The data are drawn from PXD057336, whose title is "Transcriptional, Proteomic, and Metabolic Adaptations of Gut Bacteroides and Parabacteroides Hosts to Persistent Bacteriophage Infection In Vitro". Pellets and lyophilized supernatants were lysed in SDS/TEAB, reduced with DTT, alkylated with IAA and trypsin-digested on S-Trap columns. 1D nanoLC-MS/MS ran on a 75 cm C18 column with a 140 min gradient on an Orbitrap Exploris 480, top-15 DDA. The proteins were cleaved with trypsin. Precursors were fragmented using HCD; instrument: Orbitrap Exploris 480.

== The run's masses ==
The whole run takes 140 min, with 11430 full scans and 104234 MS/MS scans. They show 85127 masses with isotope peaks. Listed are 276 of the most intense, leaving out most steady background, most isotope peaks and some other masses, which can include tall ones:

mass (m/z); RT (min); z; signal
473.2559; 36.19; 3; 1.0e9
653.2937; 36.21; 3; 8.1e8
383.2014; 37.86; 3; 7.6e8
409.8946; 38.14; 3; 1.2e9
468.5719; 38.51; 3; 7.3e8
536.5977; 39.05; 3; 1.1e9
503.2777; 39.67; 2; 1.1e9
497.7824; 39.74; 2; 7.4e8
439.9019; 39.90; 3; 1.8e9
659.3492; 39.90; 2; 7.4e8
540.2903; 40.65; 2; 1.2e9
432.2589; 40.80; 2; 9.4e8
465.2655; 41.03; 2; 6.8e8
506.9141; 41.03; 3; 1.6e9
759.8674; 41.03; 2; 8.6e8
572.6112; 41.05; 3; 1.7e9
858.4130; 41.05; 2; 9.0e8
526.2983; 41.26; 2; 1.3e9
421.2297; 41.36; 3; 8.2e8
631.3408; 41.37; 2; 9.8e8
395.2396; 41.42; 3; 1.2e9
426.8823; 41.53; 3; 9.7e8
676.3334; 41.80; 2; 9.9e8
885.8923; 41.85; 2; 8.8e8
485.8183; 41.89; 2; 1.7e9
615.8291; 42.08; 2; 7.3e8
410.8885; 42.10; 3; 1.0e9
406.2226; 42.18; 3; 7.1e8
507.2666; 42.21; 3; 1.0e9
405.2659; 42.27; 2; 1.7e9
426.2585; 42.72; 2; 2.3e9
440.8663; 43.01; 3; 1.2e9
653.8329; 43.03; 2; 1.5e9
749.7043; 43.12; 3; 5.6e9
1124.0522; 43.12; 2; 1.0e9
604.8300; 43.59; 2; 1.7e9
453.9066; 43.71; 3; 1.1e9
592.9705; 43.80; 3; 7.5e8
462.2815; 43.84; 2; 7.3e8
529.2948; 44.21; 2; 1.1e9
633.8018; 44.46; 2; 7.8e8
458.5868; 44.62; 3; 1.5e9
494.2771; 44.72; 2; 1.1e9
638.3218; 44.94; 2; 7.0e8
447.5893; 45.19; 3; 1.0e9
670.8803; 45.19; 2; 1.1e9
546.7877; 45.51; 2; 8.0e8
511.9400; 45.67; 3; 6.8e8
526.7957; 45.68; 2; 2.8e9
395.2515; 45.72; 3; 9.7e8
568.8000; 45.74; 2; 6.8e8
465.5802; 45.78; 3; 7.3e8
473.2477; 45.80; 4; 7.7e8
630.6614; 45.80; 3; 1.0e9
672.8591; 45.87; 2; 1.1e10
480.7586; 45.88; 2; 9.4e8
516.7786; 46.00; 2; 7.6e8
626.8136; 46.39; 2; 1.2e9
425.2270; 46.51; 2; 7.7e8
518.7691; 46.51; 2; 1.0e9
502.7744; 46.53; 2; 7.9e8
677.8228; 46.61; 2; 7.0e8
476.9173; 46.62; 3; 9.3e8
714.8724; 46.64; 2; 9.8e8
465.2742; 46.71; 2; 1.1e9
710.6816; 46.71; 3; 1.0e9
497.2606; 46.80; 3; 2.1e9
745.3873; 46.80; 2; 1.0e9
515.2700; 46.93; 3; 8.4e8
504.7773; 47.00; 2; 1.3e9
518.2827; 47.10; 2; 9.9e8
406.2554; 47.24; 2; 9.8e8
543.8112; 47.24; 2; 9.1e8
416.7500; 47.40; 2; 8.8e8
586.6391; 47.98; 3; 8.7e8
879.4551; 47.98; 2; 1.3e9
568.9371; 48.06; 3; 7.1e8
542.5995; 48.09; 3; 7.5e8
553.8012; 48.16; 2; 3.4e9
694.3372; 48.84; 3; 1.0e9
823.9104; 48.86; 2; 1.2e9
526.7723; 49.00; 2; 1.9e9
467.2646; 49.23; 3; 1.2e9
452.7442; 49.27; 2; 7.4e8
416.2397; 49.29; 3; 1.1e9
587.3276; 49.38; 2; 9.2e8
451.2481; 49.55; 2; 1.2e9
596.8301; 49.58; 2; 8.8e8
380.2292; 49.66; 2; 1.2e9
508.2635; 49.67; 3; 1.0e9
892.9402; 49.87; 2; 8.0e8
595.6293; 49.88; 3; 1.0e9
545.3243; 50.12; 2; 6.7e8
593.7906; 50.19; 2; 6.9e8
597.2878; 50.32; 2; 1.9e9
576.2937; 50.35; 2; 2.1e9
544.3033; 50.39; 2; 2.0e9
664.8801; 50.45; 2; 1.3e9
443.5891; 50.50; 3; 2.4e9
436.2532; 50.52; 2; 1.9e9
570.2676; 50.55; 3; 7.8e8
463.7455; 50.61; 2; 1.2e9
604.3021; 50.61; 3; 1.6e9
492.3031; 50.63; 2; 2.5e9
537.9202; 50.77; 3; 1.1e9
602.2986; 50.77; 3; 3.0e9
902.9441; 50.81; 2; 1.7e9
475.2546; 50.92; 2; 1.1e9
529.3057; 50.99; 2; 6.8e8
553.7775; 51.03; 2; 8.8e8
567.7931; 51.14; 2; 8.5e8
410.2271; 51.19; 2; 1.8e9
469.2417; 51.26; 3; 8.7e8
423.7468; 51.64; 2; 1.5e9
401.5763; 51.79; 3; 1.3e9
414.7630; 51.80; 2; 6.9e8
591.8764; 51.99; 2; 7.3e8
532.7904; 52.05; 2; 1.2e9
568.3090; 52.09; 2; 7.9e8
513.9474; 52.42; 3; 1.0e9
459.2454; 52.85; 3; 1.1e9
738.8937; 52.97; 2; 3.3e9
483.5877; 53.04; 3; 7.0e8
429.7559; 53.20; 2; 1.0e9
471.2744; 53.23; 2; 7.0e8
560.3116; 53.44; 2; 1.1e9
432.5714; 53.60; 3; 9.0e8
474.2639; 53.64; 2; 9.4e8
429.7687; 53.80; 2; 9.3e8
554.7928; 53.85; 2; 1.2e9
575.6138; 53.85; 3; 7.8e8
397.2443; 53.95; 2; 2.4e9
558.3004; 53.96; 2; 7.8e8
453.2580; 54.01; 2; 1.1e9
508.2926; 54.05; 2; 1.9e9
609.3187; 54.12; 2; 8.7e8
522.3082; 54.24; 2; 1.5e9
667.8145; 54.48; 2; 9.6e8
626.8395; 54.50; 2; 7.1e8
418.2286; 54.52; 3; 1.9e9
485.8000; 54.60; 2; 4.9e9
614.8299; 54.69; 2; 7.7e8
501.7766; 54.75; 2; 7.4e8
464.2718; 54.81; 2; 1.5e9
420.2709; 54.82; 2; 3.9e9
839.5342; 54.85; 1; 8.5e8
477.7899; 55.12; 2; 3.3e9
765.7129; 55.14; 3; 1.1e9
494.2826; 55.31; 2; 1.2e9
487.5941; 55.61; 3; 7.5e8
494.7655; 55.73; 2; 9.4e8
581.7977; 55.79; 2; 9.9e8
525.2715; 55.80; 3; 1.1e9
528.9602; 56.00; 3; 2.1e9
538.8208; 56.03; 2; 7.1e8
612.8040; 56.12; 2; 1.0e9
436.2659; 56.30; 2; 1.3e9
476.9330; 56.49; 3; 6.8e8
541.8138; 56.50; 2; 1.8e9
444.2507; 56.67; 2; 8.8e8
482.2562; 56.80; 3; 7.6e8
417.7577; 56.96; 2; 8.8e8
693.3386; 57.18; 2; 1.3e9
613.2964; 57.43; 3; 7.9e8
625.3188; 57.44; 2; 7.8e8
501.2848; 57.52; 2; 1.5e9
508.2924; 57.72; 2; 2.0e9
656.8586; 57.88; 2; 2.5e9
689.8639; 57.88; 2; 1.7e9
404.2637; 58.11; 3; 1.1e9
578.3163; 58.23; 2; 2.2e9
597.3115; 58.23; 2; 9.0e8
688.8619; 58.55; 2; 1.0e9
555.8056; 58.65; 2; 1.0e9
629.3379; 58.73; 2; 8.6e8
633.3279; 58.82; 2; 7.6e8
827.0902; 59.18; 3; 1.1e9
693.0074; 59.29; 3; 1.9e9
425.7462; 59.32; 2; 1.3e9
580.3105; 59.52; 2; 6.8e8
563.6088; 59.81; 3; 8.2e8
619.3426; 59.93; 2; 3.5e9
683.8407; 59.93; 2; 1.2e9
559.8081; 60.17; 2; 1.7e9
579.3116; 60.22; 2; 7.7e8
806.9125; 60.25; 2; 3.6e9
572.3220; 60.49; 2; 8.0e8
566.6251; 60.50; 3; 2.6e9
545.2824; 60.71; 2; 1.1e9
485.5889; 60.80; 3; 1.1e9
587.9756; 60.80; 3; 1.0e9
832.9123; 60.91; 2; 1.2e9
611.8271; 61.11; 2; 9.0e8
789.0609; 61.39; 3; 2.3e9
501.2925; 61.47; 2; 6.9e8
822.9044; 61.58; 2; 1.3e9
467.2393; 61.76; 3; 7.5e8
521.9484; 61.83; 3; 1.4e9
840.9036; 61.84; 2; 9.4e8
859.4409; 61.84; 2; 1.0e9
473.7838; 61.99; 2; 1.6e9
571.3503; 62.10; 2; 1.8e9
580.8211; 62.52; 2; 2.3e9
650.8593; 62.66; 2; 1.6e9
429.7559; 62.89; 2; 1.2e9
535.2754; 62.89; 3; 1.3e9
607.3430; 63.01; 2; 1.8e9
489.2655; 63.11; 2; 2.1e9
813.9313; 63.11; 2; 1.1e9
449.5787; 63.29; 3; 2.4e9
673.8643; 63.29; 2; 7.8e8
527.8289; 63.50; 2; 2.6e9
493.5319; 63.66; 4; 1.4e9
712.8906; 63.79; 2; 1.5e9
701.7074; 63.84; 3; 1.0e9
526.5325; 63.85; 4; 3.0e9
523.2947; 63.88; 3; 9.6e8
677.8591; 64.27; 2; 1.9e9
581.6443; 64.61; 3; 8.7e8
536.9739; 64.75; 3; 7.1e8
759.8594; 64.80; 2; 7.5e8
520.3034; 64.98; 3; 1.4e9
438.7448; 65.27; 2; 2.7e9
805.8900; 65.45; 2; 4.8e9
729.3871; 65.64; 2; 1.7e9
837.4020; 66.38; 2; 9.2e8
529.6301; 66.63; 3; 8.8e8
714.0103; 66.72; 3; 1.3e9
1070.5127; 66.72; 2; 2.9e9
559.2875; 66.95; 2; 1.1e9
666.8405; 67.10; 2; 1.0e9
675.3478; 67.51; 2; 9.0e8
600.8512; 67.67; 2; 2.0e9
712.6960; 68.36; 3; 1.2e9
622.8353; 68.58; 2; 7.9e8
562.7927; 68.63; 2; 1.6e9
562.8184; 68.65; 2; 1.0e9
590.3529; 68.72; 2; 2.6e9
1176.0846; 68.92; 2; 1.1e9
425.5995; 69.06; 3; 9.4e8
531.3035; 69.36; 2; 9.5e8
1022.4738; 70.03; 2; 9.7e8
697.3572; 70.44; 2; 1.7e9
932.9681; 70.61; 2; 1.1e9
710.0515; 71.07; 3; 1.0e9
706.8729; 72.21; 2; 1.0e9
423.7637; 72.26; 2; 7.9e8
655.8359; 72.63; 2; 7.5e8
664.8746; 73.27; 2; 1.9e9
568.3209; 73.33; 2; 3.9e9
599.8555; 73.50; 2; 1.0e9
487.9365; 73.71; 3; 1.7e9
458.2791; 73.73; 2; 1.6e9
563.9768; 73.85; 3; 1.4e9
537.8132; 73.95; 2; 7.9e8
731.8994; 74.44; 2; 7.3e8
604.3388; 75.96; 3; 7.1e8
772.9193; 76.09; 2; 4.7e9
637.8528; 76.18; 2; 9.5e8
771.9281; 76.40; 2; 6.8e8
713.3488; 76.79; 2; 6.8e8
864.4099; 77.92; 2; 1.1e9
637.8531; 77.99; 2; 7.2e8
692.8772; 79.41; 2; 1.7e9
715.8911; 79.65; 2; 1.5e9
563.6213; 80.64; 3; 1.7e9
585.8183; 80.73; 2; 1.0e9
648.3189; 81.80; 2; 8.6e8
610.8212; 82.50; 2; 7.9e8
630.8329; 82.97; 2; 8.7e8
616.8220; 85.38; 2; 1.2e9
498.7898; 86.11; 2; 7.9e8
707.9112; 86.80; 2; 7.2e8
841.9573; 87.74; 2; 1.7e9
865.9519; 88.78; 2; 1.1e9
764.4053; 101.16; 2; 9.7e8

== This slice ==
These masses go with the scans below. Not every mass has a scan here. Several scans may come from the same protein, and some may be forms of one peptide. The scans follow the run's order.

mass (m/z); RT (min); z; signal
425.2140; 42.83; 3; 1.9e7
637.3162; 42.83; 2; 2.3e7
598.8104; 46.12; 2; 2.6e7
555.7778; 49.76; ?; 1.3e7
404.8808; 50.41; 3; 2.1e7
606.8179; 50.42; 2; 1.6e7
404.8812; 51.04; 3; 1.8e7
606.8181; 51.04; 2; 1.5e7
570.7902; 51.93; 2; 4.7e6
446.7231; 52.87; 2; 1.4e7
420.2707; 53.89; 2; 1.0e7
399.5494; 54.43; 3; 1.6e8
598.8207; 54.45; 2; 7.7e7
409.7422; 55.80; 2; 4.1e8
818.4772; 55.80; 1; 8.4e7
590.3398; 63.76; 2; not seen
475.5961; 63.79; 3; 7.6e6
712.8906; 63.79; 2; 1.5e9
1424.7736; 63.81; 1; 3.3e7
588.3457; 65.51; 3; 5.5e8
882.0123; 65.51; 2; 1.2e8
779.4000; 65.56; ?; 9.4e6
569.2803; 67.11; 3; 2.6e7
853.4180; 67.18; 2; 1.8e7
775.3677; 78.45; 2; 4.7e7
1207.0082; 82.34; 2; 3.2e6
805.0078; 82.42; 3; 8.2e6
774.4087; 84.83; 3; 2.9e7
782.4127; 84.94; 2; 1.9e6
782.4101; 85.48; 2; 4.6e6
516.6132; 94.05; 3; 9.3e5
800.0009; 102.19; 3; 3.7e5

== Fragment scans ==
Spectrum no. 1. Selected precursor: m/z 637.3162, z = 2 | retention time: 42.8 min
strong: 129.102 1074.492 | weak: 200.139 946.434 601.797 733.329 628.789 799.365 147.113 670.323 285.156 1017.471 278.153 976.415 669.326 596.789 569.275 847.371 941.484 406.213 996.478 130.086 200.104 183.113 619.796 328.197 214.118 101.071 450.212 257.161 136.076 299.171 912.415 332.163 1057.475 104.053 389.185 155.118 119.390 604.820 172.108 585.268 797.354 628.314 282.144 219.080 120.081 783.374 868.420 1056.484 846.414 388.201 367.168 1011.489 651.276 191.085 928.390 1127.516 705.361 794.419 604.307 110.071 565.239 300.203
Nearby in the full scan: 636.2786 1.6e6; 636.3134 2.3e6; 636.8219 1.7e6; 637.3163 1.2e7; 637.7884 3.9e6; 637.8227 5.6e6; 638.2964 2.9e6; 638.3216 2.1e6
Interpretation: AKGAFETYQMK
Reliability: very strong
Fragment assignments: {"y1-H2O": 129.102, "y9": 1074.492, "b2": 200.139, "y7": 946.434, "y10 2+": 601.797, "y6": 799.365, "y1": 147.113, "y5": 670.323, "y8": 1017.471, "y2": 278.153, "y4": 569.275, "y3": 406.213, "b9": 996.478, "y1-NH3": 130.086, "b2-NH3": 183.113, "b4": 328.197, "Imm-Q": 101.071, "b3": 257.161, "Imm-Y": 136.076, "y9-NH3": 1057.475, "Imm-M": 104.053, "y3-NH3": 389.185, "precursor-H2O 2+": 628.314, "Imm-F": 120.081, "b8": 868.420, "y9-H2O": 1056.484, "y3-H2O": 388.201, "b10": 1127.516, "b7": 705.361, "b6": 604.307, "a4": 300.203}
Likely interfering peptide: QAVENPADGAM[+15.9949]R/2 at m/z 637.79, with b2 200.104, b3 299.171, y4 450.212, y5 565.239, y7 733.329, y8 847.371, y9 976.415

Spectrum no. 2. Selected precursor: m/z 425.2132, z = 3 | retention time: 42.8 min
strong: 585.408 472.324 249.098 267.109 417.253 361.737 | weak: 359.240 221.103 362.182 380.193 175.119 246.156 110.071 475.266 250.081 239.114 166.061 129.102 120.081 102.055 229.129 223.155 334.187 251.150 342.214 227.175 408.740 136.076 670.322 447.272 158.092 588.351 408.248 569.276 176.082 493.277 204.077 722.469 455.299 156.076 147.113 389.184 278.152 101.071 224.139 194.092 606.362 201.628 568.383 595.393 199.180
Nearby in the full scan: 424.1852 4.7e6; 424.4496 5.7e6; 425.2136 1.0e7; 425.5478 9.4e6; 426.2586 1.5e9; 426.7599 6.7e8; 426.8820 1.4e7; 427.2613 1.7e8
Same neutral mass as scan 1, at another charge and at about the same time. Recurring here: that scan's y1, y2, y4 and y5.
Interpretation: AKGAFETYQMK
Reliability: strong
Fragment assignments: {"b5": 475.266, "y1-H2O": 129.102, "b3-H2O 2+": 120.081, "Imm-E": 102.055, "b5-H2O 2+": 229.129, "Imm-Y": 136.076, "y5": 670.322, "a5": 447.272, "y4": 569.276, "y1": 147.113, "y3-NH3": 389.184, "y2": 278.152, "Imm-Q": 101.071}

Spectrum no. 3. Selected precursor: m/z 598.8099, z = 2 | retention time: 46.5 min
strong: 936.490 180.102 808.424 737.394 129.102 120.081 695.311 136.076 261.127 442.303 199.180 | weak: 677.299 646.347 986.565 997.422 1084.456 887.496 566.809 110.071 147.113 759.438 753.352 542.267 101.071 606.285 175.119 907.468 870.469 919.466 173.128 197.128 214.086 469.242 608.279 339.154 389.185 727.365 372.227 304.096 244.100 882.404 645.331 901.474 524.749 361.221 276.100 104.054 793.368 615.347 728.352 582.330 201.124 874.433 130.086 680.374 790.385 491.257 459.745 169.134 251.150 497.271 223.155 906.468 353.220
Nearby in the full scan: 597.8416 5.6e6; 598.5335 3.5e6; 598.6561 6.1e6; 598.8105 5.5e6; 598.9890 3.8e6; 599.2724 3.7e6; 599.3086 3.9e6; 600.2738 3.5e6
Interpretation: IM[+15.9949]QAGGYVSVR
Reliability: very strong
Fragment assignments: {"y9": 936.490, "y8": 808.424, "y7": 737.394, "Imm-Y": 136.076, "b2": 261.127, "precursor-CH4SO 2+": 566.809, "y10 2+": 542.267, "Imm-Q": 101.071, "y1": 175.119, "y9-NH3": 919.466, "b2-CH4SO": 197.128, "b3": 389.185, "y3": 361.221, "Imm-M": 104.054, "y6": 680.374, "y9-H2O 2+": 459.745}
Likely interfering peptide: LSDEFDTTNR/2 at m/z 599.27, with b2 201.124, y4 491.257, y5 606.285, y6 753.352, y8 997.422, y9 1084.456

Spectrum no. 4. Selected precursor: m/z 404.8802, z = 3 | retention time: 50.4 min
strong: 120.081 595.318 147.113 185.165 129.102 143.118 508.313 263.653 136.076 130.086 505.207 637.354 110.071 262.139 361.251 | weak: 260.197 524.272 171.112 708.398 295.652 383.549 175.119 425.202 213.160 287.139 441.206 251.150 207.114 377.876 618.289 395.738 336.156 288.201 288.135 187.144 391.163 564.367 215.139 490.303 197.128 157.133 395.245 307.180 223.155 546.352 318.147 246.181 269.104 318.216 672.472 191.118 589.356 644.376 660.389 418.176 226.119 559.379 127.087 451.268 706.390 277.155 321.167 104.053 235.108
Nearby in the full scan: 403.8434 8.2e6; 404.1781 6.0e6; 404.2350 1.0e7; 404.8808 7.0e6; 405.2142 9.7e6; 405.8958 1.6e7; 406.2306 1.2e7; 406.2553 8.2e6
Interpretation: M[+15.9949]DKNISFTLK
Reliability: very strong
Fragment assignments: {"Imm-F": 120.081, "y1": 147.113, "y1-H2O": 129.102, "y4": 508.313, "y1-NH3": 130.086, "b4": 505.207, "y2": 260.197, "precursor-CH4SO 3+": 383.549, "b4-CH4SO": 441.206, "b5": 618.289, "internal SFT": 336.156, "b3": 391.163, "y4-H2O": 490.303, "internal SFT-H2O": 318.147, "Imm-M": 104.053}

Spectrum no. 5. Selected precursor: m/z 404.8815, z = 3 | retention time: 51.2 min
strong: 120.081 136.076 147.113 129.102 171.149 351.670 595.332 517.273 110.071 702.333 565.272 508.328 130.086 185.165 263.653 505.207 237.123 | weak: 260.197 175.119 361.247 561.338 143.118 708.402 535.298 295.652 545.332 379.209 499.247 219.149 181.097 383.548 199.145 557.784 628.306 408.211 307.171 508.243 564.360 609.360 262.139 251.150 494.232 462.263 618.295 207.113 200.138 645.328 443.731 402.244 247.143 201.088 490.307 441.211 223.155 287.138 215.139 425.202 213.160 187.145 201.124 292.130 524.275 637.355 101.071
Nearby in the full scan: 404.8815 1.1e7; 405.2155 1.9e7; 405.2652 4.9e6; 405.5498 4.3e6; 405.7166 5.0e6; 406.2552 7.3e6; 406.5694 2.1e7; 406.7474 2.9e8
Same precursor as scan 4. The peaks in common include that scan's b4, b5, y1 and y2.
Interpretation: M[+15.9949]DKNISFTLK
Reliability: very strong
Fragment assignments: {"Imm-F": 120.081, "y1": 147.113, "y1-H2O": 129.102, "y1-NH3": 130.086, "b4": 505.207, "y2": 260.197, "y3": 361.247, "precursor-CH4SO 3+": 383.548, "b5": 618.295, "y4-H2O": 490.307, "b4-CH4SO": 441.211}

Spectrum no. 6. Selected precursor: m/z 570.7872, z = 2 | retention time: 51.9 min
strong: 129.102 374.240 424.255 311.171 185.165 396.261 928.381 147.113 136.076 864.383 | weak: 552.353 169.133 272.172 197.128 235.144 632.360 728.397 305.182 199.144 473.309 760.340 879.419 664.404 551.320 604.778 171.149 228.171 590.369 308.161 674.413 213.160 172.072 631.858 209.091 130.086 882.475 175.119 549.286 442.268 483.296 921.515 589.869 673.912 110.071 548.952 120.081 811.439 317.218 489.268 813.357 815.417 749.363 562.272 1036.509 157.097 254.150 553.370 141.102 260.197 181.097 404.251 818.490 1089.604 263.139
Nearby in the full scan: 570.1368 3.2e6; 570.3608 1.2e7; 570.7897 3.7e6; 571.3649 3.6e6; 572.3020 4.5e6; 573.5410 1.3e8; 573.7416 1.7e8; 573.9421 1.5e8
Interpretation: NGSAM[+15.9949]LFVSAK
Reliability: strong
Fragment assignments: {"y1-H2O": 129.102, "y1": 147.113, "y3": 305.182, "y6": 664.404, "y5": 551.320, "b2": 172.072, "y1-NH3": 130.086, "y8": 882.475, "Imm-F": 120.081, "y7": 811.439, "precursor-NH3 2+": 562.272, "y4": 404.251}

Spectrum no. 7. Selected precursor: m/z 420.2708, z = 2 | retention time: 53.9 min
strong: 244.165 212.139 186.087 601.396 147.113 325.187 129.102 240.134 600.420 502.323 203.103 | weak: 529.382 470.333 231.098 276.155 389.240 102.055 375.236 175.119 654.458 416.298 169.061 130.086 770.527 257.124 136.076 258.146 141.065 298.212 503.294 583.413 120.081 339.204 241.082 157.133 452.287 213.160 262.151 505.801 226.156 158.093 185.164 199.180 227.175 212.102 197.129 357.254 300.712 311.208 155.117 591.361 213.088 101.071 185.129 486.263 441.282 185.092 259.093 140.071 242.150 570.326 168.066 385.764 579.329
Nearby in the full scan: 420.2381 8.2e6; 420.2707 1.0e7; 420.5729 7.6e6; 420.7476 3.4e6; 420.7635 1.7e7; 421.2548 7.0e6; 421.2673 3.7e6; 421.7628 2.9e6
Interpretation: ANAILIPK
Reliability: very strong
Fragment assignments: {"y2": 244.165, "b2": 186.087, "y1": 147.113, "y1-H2O": 129.102, "y4": 470.333, "y6": 654.458, "b2-NH3": 169.061, "y1-NH3": 130.086, "b3": 257.124, "internal AIL": 298.212, "y5": 583.413, "y2-H2O": 226.156, "a2": 158.093}

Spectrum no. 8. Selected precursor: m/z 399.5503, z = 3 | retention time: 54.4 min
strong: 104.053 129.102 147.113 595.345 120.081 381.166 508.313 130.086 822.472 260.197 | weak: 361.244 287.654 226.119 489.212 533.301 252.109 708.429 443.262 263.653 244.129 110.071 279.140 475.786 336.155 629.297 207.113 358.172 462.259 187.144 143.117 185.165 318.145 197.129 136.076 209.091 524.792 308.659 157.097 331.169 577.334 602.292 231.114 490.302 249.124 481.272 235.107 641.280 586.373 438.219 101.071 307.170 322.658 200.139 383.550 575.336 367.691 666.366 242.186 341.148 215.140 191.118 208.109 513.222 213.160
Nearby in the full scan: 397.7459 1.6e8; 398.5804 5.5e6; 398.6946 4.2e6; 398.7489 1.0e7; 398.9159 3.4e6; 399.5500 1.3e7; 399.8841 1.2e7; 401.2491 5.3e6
Relative to scan 4, this peptide measures about 15.99 Da lighter. Recurring here: scan 4's y1, y2 and y4. Shifted by that mass: scan 4's b4 to 489.212, b5 to 602.292.
Interpretation: MDKNISFTLK
Reliability: very strong
Fragment assignments: {"Imm-M": 104.053, "y1-H2O": 129.102, "y1": 147.113, "y5": 595.345, "Imm-F": 120.081, "y4": 508.313, "y1-NH3": 130.086, "y7": 822.472, "y2": 260.197, "y3": 361.244, "b4": 489.212, "y9 2+": 533.301, "y6": 708.429, "internal KNIS": 443.262, "internal DK": 244.129, "y8 2+": 475.786, "internal SFT": 336.155, "internal SF-CO": 207.113, "internal DKN": 358.172, "internal TL-CO": 187.144, "internal SFT-H2O": 318.145, "internal TL-H2O": 197.129, "y9-NH3 2+": 524.792, "y5-H2O": 577.334, "b5": 602.292, "internal FT-H2O": 231.114, "y4-H2O": 490.302, "internal FT": 249.124, "internal SF": 235.107, "y2-H2O": 242.186, "internal TL": 215.140}

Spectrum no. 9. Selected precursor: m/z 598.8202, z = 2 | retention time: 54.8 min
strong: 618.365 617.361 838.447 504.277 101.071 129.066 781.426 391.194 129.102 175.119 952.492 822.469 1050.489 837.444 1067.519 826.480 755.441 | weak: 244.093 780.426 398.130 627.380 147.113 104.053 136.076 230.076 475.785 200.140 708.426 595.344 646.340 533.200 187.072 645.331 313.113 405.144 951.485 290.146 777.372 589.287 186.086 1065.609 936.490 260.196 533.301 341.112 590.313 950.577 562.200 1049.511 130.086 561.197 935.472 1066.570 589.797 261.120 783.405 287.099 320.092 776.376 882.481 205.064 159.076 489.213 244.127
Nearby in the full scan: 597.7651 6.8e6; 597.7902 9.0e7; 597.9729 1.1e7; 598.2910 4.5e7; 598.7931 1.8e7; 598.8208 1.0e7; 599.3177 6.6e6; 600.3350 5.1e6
Same neutral mass as scan 8, in a different charge state and at about the same time. The peaks in common include that scan's b4, y1, y2, y5, y6, y7, y8 2+ and y9 2+.
Interpretation: MDKNISFTLK
Reliability: strong
Fragment assignments: {"y1-H2O": 129.102, "y7": 822.469, "y1": 147.113, "Imm-M": 104.053, "y8 2+": 475.785, "y6": 708.426, "y5": 595.344, "y2": 260.196, "y9 2+": 533.301, "precursor-NH3 2+": 590.313, "y8": 950.577, "y1-NH3": 130.086, "b4": 489.213}
Likely interfering peptide: GADNGYLLTDR/2 at m/z 597.79, with b2 129.066, y1 175.119, b3 244.093, y2 290.146, y3 391.194, y4 504.277, y5 617.361, y6 780.426, y7 837.444, y8 951.485

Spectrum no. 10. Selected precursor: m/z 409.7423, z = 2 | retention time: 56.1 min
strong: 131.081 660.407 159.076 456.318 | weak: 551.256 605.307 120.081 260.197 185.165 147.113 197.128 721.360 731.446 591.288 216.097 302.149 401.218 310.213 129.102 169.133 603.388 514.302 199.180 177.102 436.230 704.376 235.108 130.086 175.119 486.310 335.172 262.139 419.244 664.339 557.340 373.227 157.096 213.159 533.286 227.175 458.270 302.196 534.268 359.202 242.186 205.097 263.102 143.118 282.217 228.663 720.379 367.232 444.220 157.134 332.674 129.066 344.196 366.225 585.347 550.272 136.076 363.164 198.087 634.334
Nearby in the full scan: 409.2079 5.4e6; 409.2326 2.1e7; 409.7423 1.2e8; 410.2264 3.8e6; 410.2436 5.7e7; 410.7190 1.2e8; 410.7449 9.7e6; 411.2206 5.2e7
Interpretation: SAGFPVIK
Reliability: very strong
Fragment assignments: {"a2": 131.081, "y6": 660.407, "b2": 159.076, "y4": 456.318, "Imm-F": 120.081, "y2": 260.197, "internal VI-CO": 185.165, "y1": 147.113, "internal PV": 197.128, "y7": 731.446, "b3": 216.097, "internal GFP": 302.149, "internal GFPV": 401.218, "internal PVI": 310.213, "y1-H2O": 129.102, "internal PV-CO": 169.133, "y5": 603.388, "internal GF-CO": 177.102, "y1-NH3": 130.086, "a4": 335.172, "internal VI": 213.159, "y5 2+": 302.196, "y2-H2O": 242.186, "internal GF": 205.097, "y4 2+": 228.663, "internal AG": 129.066, "internal FPV": 344.196, "y7 2+": 366.225, "b4": 363.164, "b3-H2O": 198.087}

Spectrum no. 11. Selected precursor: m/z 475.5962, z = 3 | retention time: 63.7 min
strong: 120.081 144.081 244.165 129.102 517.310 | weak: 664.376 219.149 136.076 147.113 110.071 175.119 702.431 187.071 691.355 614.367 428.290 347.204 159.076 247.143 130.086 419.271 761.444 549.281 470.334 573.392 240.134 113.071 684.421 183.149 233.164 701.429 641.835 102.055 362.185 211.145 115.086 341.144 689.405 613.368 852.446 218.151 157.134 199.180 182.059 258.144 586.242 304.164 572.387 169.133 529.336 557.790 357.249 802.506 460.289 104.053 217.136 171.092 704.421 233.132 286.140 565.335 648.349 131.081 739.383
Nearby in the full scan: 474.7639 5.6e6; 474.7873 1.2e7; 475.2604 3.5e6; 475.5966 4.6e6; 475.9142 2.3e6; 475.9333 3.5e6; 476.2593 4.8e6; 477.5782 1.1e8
Relative to scan 7, the neutral mass is about 585.24 Da heavier. The peaks in common include scan 7's y1, y2 and y4.
Interpretation: TGSPQDANAILIPK
Reliability: strong
Fragment assignments: {"y2": 244.165, "y1-H2O": 129.102, "y1": 147.113, "b2": 159.076, "y1-NH3": 130.086, "y4": 470.334, "b6": 586.242, "y3": 357.249, "a2": 131.081}

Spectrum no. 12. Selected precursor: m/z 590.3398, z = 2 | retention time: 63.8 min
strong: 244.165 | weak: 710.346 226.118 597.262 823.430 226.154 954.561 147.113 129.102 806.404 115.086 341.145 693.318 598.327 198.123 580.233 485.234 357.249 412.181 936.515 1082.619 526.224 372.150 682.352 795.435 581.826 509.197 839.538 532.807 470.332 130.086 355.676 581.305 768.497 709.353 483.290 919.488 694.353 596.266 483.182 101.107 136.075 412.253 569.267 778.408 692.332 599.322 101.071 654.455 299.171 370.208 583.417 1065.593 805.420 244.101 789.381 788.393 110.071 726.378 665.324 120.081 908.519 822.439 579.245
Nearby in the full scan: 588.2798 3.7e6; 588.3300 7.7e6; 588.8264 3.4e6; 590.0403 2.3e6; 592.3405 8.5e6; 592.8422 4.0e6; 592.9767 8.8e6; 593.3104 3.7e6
Relative to scan 11, the neutral mass is about 245.10 Da lighter. The peaks in common include scan 11's y1, y2, y3 and y4. Moved by the same mass: that scan's b6 to 341.145 (b3 here).
Interpretation: PQDANAILIPK
Reliability: very strong
Fragment assignments: {"y2": 244.165, "b7": 710.346, "b2": 226.118, "b6": 597.262, "b8": 823.430, "y2-H2O": 226.154, "y9": 954.561, "y1": 147.113, "y1-H2O": 129.102, "b8-NH3": 806.404, "b3": 341.145, "b7-NH3": 693.318, "a2": 198.123, "b6-NH3": 580.233, "y3": 357.249, "b4": 412.181, "b9": 936.515, "y10": 1082.619, "b5": 526.224, "internal DANA": 372.150, "a7": 682.352, "a8": 795.435, "precursor-NH3 2+": 581.826, "b5-NH3": 509.197, "y8": 839.538, "y10-H2O 2+": 532.807, "y4": 470.332, "y1-NH3": 130.086, "y7": 768.497, "b9-NH3": 919.488, "Imm-K": 101.107, "internal NAIL": 412.253, "a6": 569.267, "b7-H2O": 692.332, "Imm-Q": 101.071, "y6": 654.455, "internal NAI": 299.171, "internal ANAI": 370.208, "y5": 583.417, "y10-NH3": 1065.593, "b8-H2O": 805.420, "a9": 908.519, "b6-H2O": 579.245}

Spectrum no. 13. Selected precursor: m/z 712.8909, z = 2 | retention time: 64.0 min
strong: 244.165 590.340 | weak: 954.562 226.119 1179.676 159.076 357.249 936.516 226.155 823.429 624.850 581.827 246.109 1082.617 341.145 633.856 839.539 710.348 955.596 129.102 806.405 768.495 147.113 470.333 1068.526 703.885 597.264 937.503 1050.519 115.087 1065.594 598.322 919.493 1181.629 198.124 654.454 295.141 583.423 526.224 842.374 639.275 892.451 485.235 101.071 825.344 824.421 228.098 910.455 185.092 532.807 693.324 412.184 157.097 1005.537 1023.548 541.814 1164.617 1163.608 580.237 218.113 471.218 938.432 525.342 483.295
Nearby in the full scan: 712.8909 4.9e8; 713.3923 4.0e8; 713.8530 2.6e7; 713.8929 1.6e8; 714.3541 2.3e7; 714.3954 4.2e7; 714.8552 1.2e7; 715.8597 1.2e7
Same neutral mass as scan 11, in a different charge state and at about the same time. Shared peaks include that scan's b2, y1, y2, y3 and y4.
Interpretation: TGSPQDANAILIPK
Reliability: very strong
Fragment assignments: {"y2": 244.165, "y11 2+": 590.340, "y9": 954.562, "internal PQ": 226.119, "y11": 1179.676, "b2": 159.076, "y3": 357.249, "y2-H2O": 226.155, "y12-H2O 2+": 624.850, "y11-NH3 2+": 581.827, "b3": 246.109, "y10": 1082.617, "internal PQD": 341.145, "y12 2+": 633.856, "y8": 839.539, "y1-H2O": 129.102, "y7": 768.495, "y1": 147.113, "y4": 470.333, "b11": 1068.526, "precursor-H2O 2+": 703.885, "internal PQDANA": 597.264, "b11-H2O": 1050.519, "y10-NH3": 1065.594, "internal PQ-CO": 198.124, "y6": 654.454, "y5": 583.423, "internal PQDAN": 526.224, "b7-H2O": 639.275, "Imm-Q": 101.071, "b9-NH3": 825.344, "b3-H2O": 228.098, "internal SP": 185.092, "y10-H2O 2+": 532.807, "internal PQDA": 412.184, "internal SP-CO": 157.097, "y10 2+": 541.814, "b12-H2O 13C": 1164.617, "b12-H2O": 1163.608, "a3": 218.113, "b5": 471.218}

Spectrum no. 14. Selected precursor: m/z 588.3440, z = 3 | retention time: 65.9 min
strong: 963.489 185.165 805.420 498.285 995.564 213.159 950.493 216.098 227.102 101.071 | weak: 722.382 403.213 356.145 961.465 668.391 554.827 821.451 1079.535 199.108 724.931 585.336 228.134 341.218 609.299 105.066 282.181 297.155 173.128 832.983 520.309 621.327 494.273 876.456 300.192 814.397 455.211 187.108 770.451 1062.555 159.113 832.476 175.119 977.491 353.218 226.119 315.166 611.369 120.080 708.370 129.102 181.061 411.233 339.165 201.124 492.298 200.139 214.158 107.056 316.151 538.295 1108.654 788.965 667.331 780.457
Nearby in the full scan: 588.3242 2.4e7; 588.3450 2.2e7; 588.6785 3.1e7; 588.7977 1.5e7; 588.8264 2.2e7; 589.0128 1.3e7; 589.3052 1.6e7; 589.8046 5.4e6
Interpretation: VSQLNLLPQGKPEALR
Reliability: very strong
Fragment assignments: {"y9 2+": 498.285, "y9": 995.564, "Imm-Q": 101.071, "y12 2+": 668.391, "y10 2+": 554.827, "y13 2+": 724.931, "y5": 585.336, "internal LNL": 341.218, "b3-H2O": 297.155, "y15 2+ 13C": 832.983, "b2": 187.108, "y7": 770.451, "a2": 159.113, "y15 2+": 832.476, "y1": 175.119, "b3": 315.166, "y11 2+": 611.369, "internal PQGK": 411.233, "y10": 1108.654, "y14 2+": 788.965}
Likely interfering peptide: IVSAPSEGLFR/2 at m/z 588.32, with b2 213.159, b3 300.192, y6 708.370, y7 805.420, y8 876.456, y9 963.489, y10 1062.555

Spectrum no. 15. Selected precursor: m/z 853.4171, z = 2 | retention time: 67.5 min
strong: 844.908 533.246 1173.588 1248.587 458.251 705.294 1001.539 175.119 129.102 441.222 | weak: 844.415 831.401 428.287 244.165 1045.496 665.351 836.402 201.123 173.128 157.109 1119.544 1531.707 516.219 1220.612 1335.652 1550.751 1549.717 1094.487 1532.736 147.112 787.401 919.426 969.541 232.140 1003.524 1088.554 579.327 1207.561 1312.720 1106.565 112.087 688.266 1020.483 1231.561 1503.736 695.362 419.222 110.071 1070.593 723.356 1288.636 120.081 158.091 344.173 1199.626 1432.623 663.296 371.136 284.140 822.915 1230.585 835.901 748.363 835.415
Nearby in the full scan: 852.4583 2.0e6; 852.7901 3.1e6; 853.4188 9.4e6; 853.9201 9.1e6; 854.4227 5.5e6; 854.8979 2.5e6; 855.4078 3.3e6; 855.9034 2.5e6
Interpretation: RFNDGDTITVEPWR
Reliability: very strong
Fragment assignments: {"precursor-NH3 2+": 844.908, "b4": 533.246, "y10": 1173.588, "b11": 1248.587, "y3": 458.251, "b6": 705.294, "y8": 1001.539, "y1": 175.119, "y3-NH3": 441.222, "precursor-H2O 2+": 844.415, "internal TV": 201.123, "internal TV-CO": 173.128, "y1-H2O": 157.109, "b10": 1119.544, "b13": 1531.707, "b4-NH3": 516.219, "y13": 1549.717, "y6": 787.401, "b8": 919.426, "Imm-R-NH3": 112.087, "b6-NH3": 688.266, "b9": 1020.483, "b11-NH3": 1231.561, "Imm-F": 120.081, "y1-NH3": 158.091, "y2-NH3": 344.173, "internal PW": 284.140, "b11-H2O": 1230.585}

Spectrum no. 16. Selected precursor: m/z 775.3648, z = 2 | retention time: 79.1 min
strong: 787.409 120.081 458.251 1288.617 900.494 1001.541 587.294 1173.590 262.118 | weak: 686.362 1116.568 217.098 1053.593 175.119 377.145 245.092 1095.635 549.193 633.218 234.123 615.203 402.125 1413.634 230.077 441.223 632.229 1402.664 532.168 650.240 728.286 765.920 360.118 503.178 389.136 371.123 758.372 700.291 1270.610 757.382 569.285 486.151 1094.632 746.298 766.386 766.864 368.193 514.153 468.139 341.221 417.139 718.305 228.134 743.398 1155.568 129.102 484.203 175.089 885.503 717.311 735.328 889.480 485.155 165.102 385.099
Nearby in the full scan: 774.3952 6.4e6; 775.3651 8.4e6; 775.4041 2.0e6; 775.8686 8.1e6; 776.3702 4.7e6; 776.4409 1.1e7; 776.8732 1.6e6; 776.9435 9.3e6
Compared with scan 15, the neutral mass is about 156.10 Da lighter. The peaks in common include scan 15's y1, y3, y6, y8 and y10. Shifted by that mass: scan 15's b4 to 377.145 (b3 here), b6 to 549.193 (b5 here).
Interpretation: FNDGDTITVEPWR
Reliability: very strong
Fragment assignments: {"y6": 787.409, "Imm-F": 120.081, "y3": 458.251, "y11": 1288.617, "y7": 900.494, "y8": 1001.541, "y4": 587.294, "y10": 1173.590, "b2": 262.118, "y5": 686.362, "y9": 1116.568, "y1": 175.119, "b3": 377.145, "b2-NH3": 245.092, "b5": 549.193, "b6-NH3": 633.218, "a2": 234.123, "internal NDGD": 402.125, "internal ND": 230.077, "y3-NH3": 441.223, "b6-H2O": 632.229, "y12": 1402.664, "b5-NH3": 532.168, "b6": 650.240, "b3-NH3": 360.118, "y11-H2O": 1270.610, "y4-H2O": 569.285, "b7-NH3": 746.298, "b4-NH3": 417.139, "y10-H2O": 1155.568}

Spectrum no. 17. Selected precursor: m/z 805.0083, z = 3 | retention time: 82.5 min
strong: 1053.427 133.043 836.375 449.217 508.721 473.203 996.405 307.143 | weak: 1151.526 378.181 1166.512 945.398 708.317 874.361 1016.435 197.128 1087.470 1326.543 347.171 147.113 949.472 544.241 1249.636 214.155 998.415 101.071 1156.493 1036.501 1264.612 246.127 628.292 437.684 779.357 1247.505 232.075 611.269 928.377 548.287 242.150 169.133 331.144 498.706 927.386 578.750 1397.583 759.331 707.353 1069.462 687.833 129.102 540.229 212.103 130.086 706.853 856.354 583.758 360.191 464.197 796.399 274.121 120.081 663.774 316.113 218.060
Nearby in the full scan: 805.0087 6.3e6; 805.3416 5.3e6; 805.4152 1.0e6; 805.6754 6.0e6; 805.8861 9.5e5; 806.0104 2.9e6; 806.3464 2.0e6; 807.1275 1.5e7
Interpretation: QIADEAMDAAAC[+57.0215]IGC[+57.0215]GAC[+57.0215]VAAC[+57.0215]K
Reliability: very strong
Fragment assignments: {"y10": 1053.427, "Imm-C(cam)": 133.043, "y8": 836.375, "y4": 449.217, "y9": 996.405, "y2": 307.143, "y3": 378.181, "y11": 1166.512, "b9": 945.398, "y6": 708.317, "b8": 874.361, "b10": 1016.435, "b11": 1087.470, "y12": 1326.543, "y1": 147.113, "a2": 214.155, "a1": 101.071, "internal C[+57.0215]I-CO": 246.127, "b6": 628.292, "y7": 779.357, "b12": 1247.505, "internal AC[+57.0215]": 232.075, "b6-NH3": 611.269, "b9-NH3": 928.377, "y5": 548.287, "b2": 242.150, "internal C[+57.0215]IG": 331.144, "y9 2+": 498.706, "b9-H2O": 927.386, "y13": 1397.583, "b7": 759.331, "b11-H2O": 1069.462, "y1-H2O": 129.102, "b5-NH3": 540.229, "y1-NH3": 130.086, "b8-H2O": 856.354, "y11 2+": 583.758, "internal C[+57.0215]I": 274.121, "y12 2+": 663.774, "internal ADE": 316.113, "internal GC[+57.0215]": 218.060}
Likely interfering peptide: FAQIDSPESGIMTSK/2 at m/z 805.88, with b3 347.171, y10 1036.501, y11 1151.526, y12 1264.612

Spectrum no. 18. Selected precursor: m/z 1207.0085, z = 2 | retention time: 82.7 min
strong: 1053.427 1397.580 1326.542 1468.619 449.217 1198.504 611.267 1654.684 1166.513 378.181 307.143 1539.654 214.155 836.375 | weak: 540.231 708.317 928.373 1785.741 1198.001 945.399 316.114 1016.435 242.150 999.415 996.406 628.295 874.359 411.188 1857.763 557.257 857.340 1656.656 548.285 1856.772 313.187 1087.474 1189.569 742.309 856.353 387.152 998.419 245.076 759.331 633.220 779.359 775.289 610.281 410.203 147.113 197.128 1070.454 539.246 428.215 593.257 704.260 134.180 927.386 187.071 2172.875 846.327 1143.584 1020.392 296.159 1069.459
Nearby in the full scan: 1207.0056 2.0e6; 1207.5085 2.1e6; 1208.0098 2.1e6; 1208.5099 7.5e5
Same neutral mass as scan 17, in a different charge state and at about the same time. The peaks in common include scan 17's y6, y7, y8, y9, y10, y11, y12 and y13.
Interpretation: QIADEAMDAAAC[+57.0215]IGC[+57.0215]GAC[+57.0215]VAAC[+57.0215]K
Reliability: very strong
Fragment assignments: {"y10": 1053.427, "y13": 1397.580, "y12": 1326.542, "y14": 1468.619, "y4": 449.217, "precursor-NH3 2+": 1198.504, "b6-NH3": 611.267, "y16": 1654.684, "y11": 1166.513, "y3": 378.181, "y2": 307.143, "y15": 1539.654, "a2": 214.155, "y8": 836.375, "b5-NH3": 540.231, "y6": 708.317, "b9-NH3": 928.373, "precursor-H2O 2+": 1198.001, "b9": 945.399, "internal ADE": 316.114, "b10": 1016.435, "b2": 242.150, "b10-NH3": 999.415, "y9": 996.406, "b6": 628.295, "b8": 874.359, "b4-NH3": 411.188, "y18 13C": 1857.763, "b5": 557.257, "b8-NH3": 857.340, "y5": 548.285, "y18": 1856.772, "b3": 313.187, "b11": 1087.474, "b7-NH3": 742.309, "b8-H2O": 856.353, "internal ADEA": 387.152, "b10-H2O": 998.419, "internal DE": 245.076, "b7": 759.331, "y7": 779.359, "b6-H2O": 610.281, "b4-H2O": 410.203, "y1": 147.113, "b11-NH3": 1070.454, "b5-H2O": 539.246, "b4": 428.215, "b9-H2O": 927.386, "internal AD": 187.071, "b3-NH3": 296.159, "b11-H2O": 1069.459}

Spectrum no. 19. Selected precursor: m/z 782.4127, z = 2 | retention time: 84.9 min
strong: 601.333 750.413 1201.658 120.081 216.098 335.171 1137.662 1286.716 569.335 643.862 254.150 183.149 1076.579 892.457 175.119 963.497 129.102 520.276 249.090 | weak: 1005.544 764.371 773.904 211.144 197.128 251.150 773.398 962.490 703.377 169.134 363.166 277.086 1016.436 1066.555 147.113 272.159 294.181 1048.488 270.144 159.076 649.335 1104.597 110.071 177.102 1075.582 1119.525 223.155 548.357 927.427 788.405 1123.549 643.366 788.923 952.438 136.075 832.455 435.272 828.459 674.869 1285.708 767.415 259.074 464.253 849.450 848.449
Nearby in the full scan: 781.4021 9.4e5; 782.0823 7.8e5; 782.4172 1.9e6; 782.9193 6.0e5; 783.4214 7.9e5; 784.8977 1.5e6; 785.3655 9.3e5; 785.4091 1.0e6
Compared with scan 10, the neutral mass is about 745.34 Da heavier. Recurring here: that scan's b2, b3 and b4. Shifted by that mass, divided by the ion's charge: scan 10's y1 to 892.457 (y7 here), y2 to 1005.544 (y8 here), y4 to 1201.658 (y10 here), y4 2+ to 601.333 (y10 2+ here), y5 2+ to 674.869 (y11 2+ here).
Interpretation: SAGFPVIKDLM[+15.9949]VDR
Reliability: very strong
Fragment assignments: {"y10 2+": 601.333, "precursor-CH4SO 2+": 750.413, "y10": 1201.658, "Imm-F": 120.081, "b3": 216.098, "a4": 335.171, "y10-CH4SO": 1137.662, "y10-CH4SO 2+": 569.335, "y7": 892.457, "y1": 175.119, "y8": 1005.544, "precursor-NH3 2+": 773.904, "y12 2+": 703.377, "b4": 363.166, "b2": 159.076, "y5": 649.335, "y9": 1104.597, "y7-CH4SO": 828.459, "y11 2+": 674.869}
Likely interfering peptide: M[+15.9949]EPIINSQLPEFK/2 at m/z 781.40, with y1 147.113, b2 277.086, y2 294.181, y4 520.276, y7 848.449, y8 962.490, y9 1075.582, y11 1285.708

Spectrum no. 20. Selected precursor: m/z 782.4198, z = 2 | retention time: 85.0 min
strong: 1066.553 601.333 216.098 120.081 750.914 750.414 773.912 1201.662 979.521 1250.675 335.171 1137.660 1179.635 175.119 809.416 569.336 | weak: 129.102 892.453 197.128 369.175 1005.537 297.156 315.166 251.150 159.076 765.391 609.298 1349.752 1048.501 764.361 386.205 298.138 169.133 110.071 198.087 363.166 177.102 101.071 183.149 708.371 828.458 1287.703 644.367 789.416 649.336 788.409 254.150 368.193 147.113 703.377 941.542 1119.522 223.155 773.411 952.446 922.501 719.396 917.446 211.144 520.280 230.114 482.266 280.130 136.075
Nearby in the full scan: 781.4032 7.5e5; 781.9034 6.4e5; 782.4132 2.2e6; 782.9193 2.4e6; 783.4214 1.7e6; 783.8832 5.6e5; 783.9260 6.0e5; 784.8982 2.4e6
Same precursor as scan 19 and at about the same time. Recurring here: that scan's b4, y1, y5, y7, y8, y10, y10 2+ and y12 2+.
Interpretation: SAGFPVIKDLM[+15.9949]VDR
Reliability: strong
Fragment assignments: {"y10 2+": 601.333, "b3": 216.098, "Imm-F": 120.081, "precursor-CH4SO 2+ 13C": 750.914, "precursor-CH4SO 2+": 750.414, "y10": 1201.662, "a4": 335.171, "y10-CH4SO": 1137.660, "y1": 175.119, "y10-CH4SO 2+": 569.336, "y7": 892.453, "y8": 1005.537, "b2": 159.076, "y6": 764.361, "b3-H2O": 198.087, "b4": 363.166, "y7-CH4SO": 828.458, "y5": 649.336, "y12 2+": 703.377, "y8-CH4SO": 941.542, "precursor-H2O 2+": 773.411}

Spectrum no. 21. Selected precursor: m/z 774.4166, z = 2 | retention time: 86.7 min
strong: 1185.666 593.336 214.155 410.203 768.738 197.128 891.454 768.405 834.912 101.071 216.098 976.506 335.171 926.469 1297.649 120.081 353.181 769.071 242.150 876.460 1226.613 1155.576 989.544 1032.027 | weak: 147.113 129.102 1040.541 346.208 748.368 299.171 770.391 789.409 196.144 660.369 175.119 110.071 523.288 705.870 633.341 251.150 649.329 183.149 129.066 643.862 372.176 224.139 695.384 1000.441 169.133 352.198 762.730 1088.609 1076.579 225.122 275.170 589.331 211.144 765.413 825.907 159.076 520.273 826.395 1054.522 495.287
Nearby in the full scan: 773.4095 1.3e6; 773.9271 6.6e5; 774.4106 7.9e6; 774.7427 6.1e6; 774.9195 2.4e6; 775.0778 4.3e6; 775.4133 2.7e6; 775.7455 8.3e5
Compared with scan 19, this peptide measures about 15.99 Da lighter. Recurring here: that scan's b2, b3 and y1. Moved by the same mass: scan 19's y5 to 633.341, y7 to 876.460, y8 to 989.544, y9 to 1088.609, y10 to 1185.666.
Interpretation: SAGFPVIKDLMVDR
Reliability: very strong
Fragment assignments: {"y10": 1185.666, "y10 2+": 593.336, "b3": 216.098, "Imm-F": 120.081, "y7": 876.460, "y8": 989.544, "y6": 748.368, "y1": 175.119, "y5": 633.341, "y12 2+": 695.384, "y9": 1088.609, "precursor-H2O 2+": 765.413, "b2": 159.076}
Likely interfering peptide: QIQGLIEELAATQHEAGSVAQK/3 at m/z 774.41, with y1 147.113, b2 242.150, y2 275.170, y3 346.208, y6 589.331, y7 660.369, y8 789.409, y9 926.469, y10 1054.522, y11 1155.576, y12 1226.613, y13 1297.649

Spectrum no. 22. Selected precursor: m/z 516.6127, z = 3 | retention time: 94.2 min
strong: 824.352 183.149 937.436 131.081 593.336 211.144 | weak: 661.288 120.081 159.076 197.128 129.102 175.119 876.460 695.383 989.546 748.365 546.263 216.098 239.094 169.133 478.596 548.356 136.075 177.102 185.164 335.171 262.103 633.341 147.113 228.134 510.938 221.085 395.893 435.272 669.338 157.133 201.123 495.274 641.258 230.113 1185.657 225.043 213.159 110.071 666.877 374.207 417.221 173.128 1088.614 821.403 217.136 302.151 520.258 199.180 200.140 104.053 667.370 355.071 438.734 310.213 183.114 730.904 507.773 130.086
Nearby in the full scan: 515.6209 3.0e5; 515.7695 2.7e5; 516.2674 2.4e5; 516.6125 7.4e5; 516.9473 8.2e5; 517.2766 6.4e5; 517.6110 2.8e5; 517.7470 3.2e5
The same neutral mass as scan 21, in a different charge state, but 8 min later. Recurring here: that scan's y5, y6, y7, y8, y9, y10, y10 2+ and y12 2+.
Interpretation: SAGFPVIKDLMVDR
Reliability: very strong
Fragment assignments: {"a2": 131.081, "y10 2+": 593.336, "Imm-F": 120.081, "b2": 159.076, "y1": 175.119, "y7": 876.460, "y12 2+": 695.383, "y8": 989.546, "y6": 748.365, "b3": 216.098, "y5": 633.341, "precursor-NH3 3+": 510.938, "y8 2+": 495.274, "y10": 1185.657, "y11 2+": 666.877, "y9": 1088.614, "internal GFP": 302.151, "y4": 520.258, "Imm-M": 104.053, "y7 2+": 438.734, "internal PVI": 310.213, "y13 2+": 730.904}

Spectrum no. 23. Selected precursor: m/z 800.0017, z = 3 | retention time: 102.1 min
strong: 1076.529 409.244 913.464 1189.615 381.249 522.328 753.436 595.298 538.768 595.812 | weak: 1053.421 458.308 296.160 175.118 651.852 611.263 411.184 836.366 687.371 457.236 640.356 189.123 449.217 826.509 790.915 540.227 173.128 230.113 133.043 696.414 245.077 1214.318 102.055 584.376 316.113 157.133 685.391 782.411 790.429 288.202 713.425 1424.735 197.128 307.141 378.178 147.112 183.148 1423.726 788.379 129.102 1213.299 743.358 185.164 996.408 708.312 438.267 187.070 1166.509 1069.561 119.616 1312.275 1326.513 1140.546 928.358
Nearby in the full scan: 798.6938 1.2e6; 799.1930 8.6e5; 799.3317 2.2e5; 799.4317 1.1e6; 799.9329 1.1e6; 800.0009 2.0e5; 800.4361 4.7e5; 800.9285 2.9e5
Interpretation: PIADEAMDAASC[+57.0215]IGC[+57.0215]GAC[+57.0215]VAAC[+57.0215]K
Reliability: weak
Other candidates: PIADEAM[+15.9949]DAAAC[+57.0215]IGC[+57.0215]GAC[+57.0215]VAAC[+57.0215]K (weak)
Fragment assignments, taking the likeliest candidate: {"y10": 1053.421, "y8": 836.366, "y4": 449.217, "Imm-C(cam)": 133.043, "Imm-E": 102.055, "y2": 307.141, "y3": 378.178, "y1": 147.112, "a2": 183.148, "y1-H2O": 129.102, "y9": 996.408, "y6": 708.312, "y11": 1166.509, "y18-NH3 2+": 928.358}

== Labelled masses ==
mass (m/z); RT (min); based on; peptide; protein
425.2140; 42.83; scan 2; AKGAFETYQMK; Succinate dehydrogenase/fumarate reductase iron-sulfur subunit (A0A3E4I9B3)
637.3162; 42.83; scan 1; AKGAFETYQMK; Succinate dehydrogenase/fumarate reductase iron-sulfur subunit (A0A3E4I9B3)
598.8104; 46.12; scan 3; IM[+15.9949]QAGGYVSVR; Succinate dehydrogenase/fumarate reductase iron-sulfur subunit (A0A3E4I9B3)
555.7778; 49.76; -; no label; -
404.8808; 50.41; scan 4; M[+15.9949]DKNISFTLK; Succinate dehydrogenase/fumarate reductase iron-sulfur subunit (A0A3E4I9B3)
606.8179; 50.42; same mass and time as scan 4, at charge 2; M[+15.9949]DKNISFTLK; Succinate dehydrogenase/fumarate reductase iron-sulfur subunit (A0A3E4I9B3)
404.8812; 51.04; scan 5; M[+15.9949]DKNISFTLK; Succinate dehydrogenase/fumarate reductase iron-sulfur subunit (A0A3E4I9B3)
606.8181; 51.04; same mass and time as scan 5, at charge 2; M[+15.9949]DKNISFTLK; Succinate dehydrogenase/fumarate reductase iron-sulfur subunit (A0A3E4I9B3)
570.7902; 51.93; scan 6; NGSAM[+15.9949]LFVSAK; Succinate dehydrogenase/fumarate reductase iron-sulfur subunit (A0A3E4I9B3)
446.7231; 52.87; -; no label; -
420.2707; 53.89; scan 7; ANAILIPK; Succinate dehydrogenase/fumarate reductase iron-sulfur subunit (A0A3E4I9B3)
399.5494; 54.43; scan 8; MDKNISFTLK; Succinate dehydrogenase/fumarate reductase iron-sulfur subunit (A0A3E4I9B3)
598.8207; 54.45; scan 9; MDKNISFTLK; Succinate dehydrogenase/fumarate reductase iron-sulfur subunit (A0A3E4I9B3)
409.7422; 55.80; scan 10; SAGFPVIK; Succinate dehydrogenase/fumarate reductase iron-sulfur subunit (A0A3E4I9B3)
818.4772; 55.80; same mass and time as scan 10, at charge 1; SAGFPVIK; Succinate dehydrogenase/fumarate reductase iron-sulfur subunit (A0A3E4I9B3)
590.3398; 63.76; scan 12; PQDANAILIPK; Succinate dehydrogenase/fumarate reductase iron-sulfur subunit (A0A3E4I9B3)
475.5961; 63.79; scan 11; TGSPQDANAILIPK; Succinate dehydrogenase/fumarate reductase iron-sulfur subunit (A0A3E4I9B3)
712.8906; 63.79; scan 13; TGSPQDANAILIPK; Succinate dehydrogenase/fumarate reductase iron-sulfur subunit (A0A3E4I9B3)
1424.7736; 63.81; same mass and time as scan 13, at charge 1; TGSPQDANAILIPK; Succinate dehydrogenase/fumarate reductase iron-sulfur subunit (A0A3E4I9B3)
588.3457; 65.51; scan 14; VSQLNLLPQGKPEALR; Succinate dehydrogenase/fumarate reductase iron-sulfur subunit (A0A3E4I9B3)
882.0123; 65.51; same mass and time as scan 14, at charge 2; VSQLNLLPQGKPEALR; Succinate dehydrogenase/fumarate reductase iron-sulfur subunit (A0A3E4I9B3)
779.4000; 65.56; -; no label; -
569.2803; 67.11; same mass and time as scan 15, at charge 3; RFNDGDTITVEPWR; Succinate dehydrogenase/fumarate reductase iron-sulfur subunit (A0A3E4I9B3)
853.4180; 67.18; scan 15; RFNDGDTITVEPWR; Succinate dehydrogenase/fumarate reductase iron-sulfur subunit (A0A3E4I9B3)
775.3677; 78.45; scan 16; FNDGDTITVEPWR; Succinate dehydrogenase/fumarate reductase iron-sulfur subunit (A0A3E4I9B3)
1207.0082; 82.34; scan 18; QIADEAMDAAAC[+57.0215]IGC[+57.0215]GAC[+57.0215]VAAC[+57.0215]K; Succinate dehydrogenase/fumarate reductase iron-sulfur subunit (A0A3E4I9B3)
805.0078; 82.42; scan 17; QIADEAMDAAAC[+57.0215]IGC[+57.0215]GAC[+57.0215]VAAC[+57.0215]K; Succinate dehydrogenase/fumarate reductase iron-sulfur subunit (A0A3E4I9B3)
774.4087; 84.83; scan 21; SAGFPVIKDLMVDR; Succinate dehydrogenase/fumarate reductase iron-sulfur subunit (A0A3E4I9B3)
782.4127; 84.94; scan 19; SAGFPVIKDLM[+15.9949]VDR; Succinate dehydrogenase/fumarate reductase iron-sulfur subunit (A0A3E4I9B3)
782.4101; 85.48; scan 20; SAGFPVIKDLM[+15.9949]VDR; Succinate dehydrogenase/fumarate reductase iron-sulfur subunit (A0A3E4I9B3)
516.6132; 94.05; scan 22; SAGFPVIKDLMVDR; Succinate dehydrogenase/fumarate reductase iron-sulfur subunit (A0A3E4I9B3)
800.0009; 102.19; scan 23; PIADEAMDAASC[+57.0215]IGC[+57.0215]GAC[+57.0215]VAAC[+57.0215]K (only a guess); a variant or close relative of Succinate dehydrogenase/fumarate reductase iron-sulfur subunit (A0A3E4I9B3), if the peptide is right

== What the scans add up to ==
- Scans 1, 2, 3, 4, 5, 6, 7, 8, 9, 10, 11, 12, 13, 14, 15, 16, 17, 18, 19, 20, 21 and 22: 13 peptides of Succinate dehydrogenase/fumarate reductase iron-sulfur subunit (DW712_13520, A0A3E4I9B3, Bacteroides intestinalis). These scans cover residues 1-10, 19-29, 94-121 and 127-201 of its 251 residues. Scan 23 may belong here too.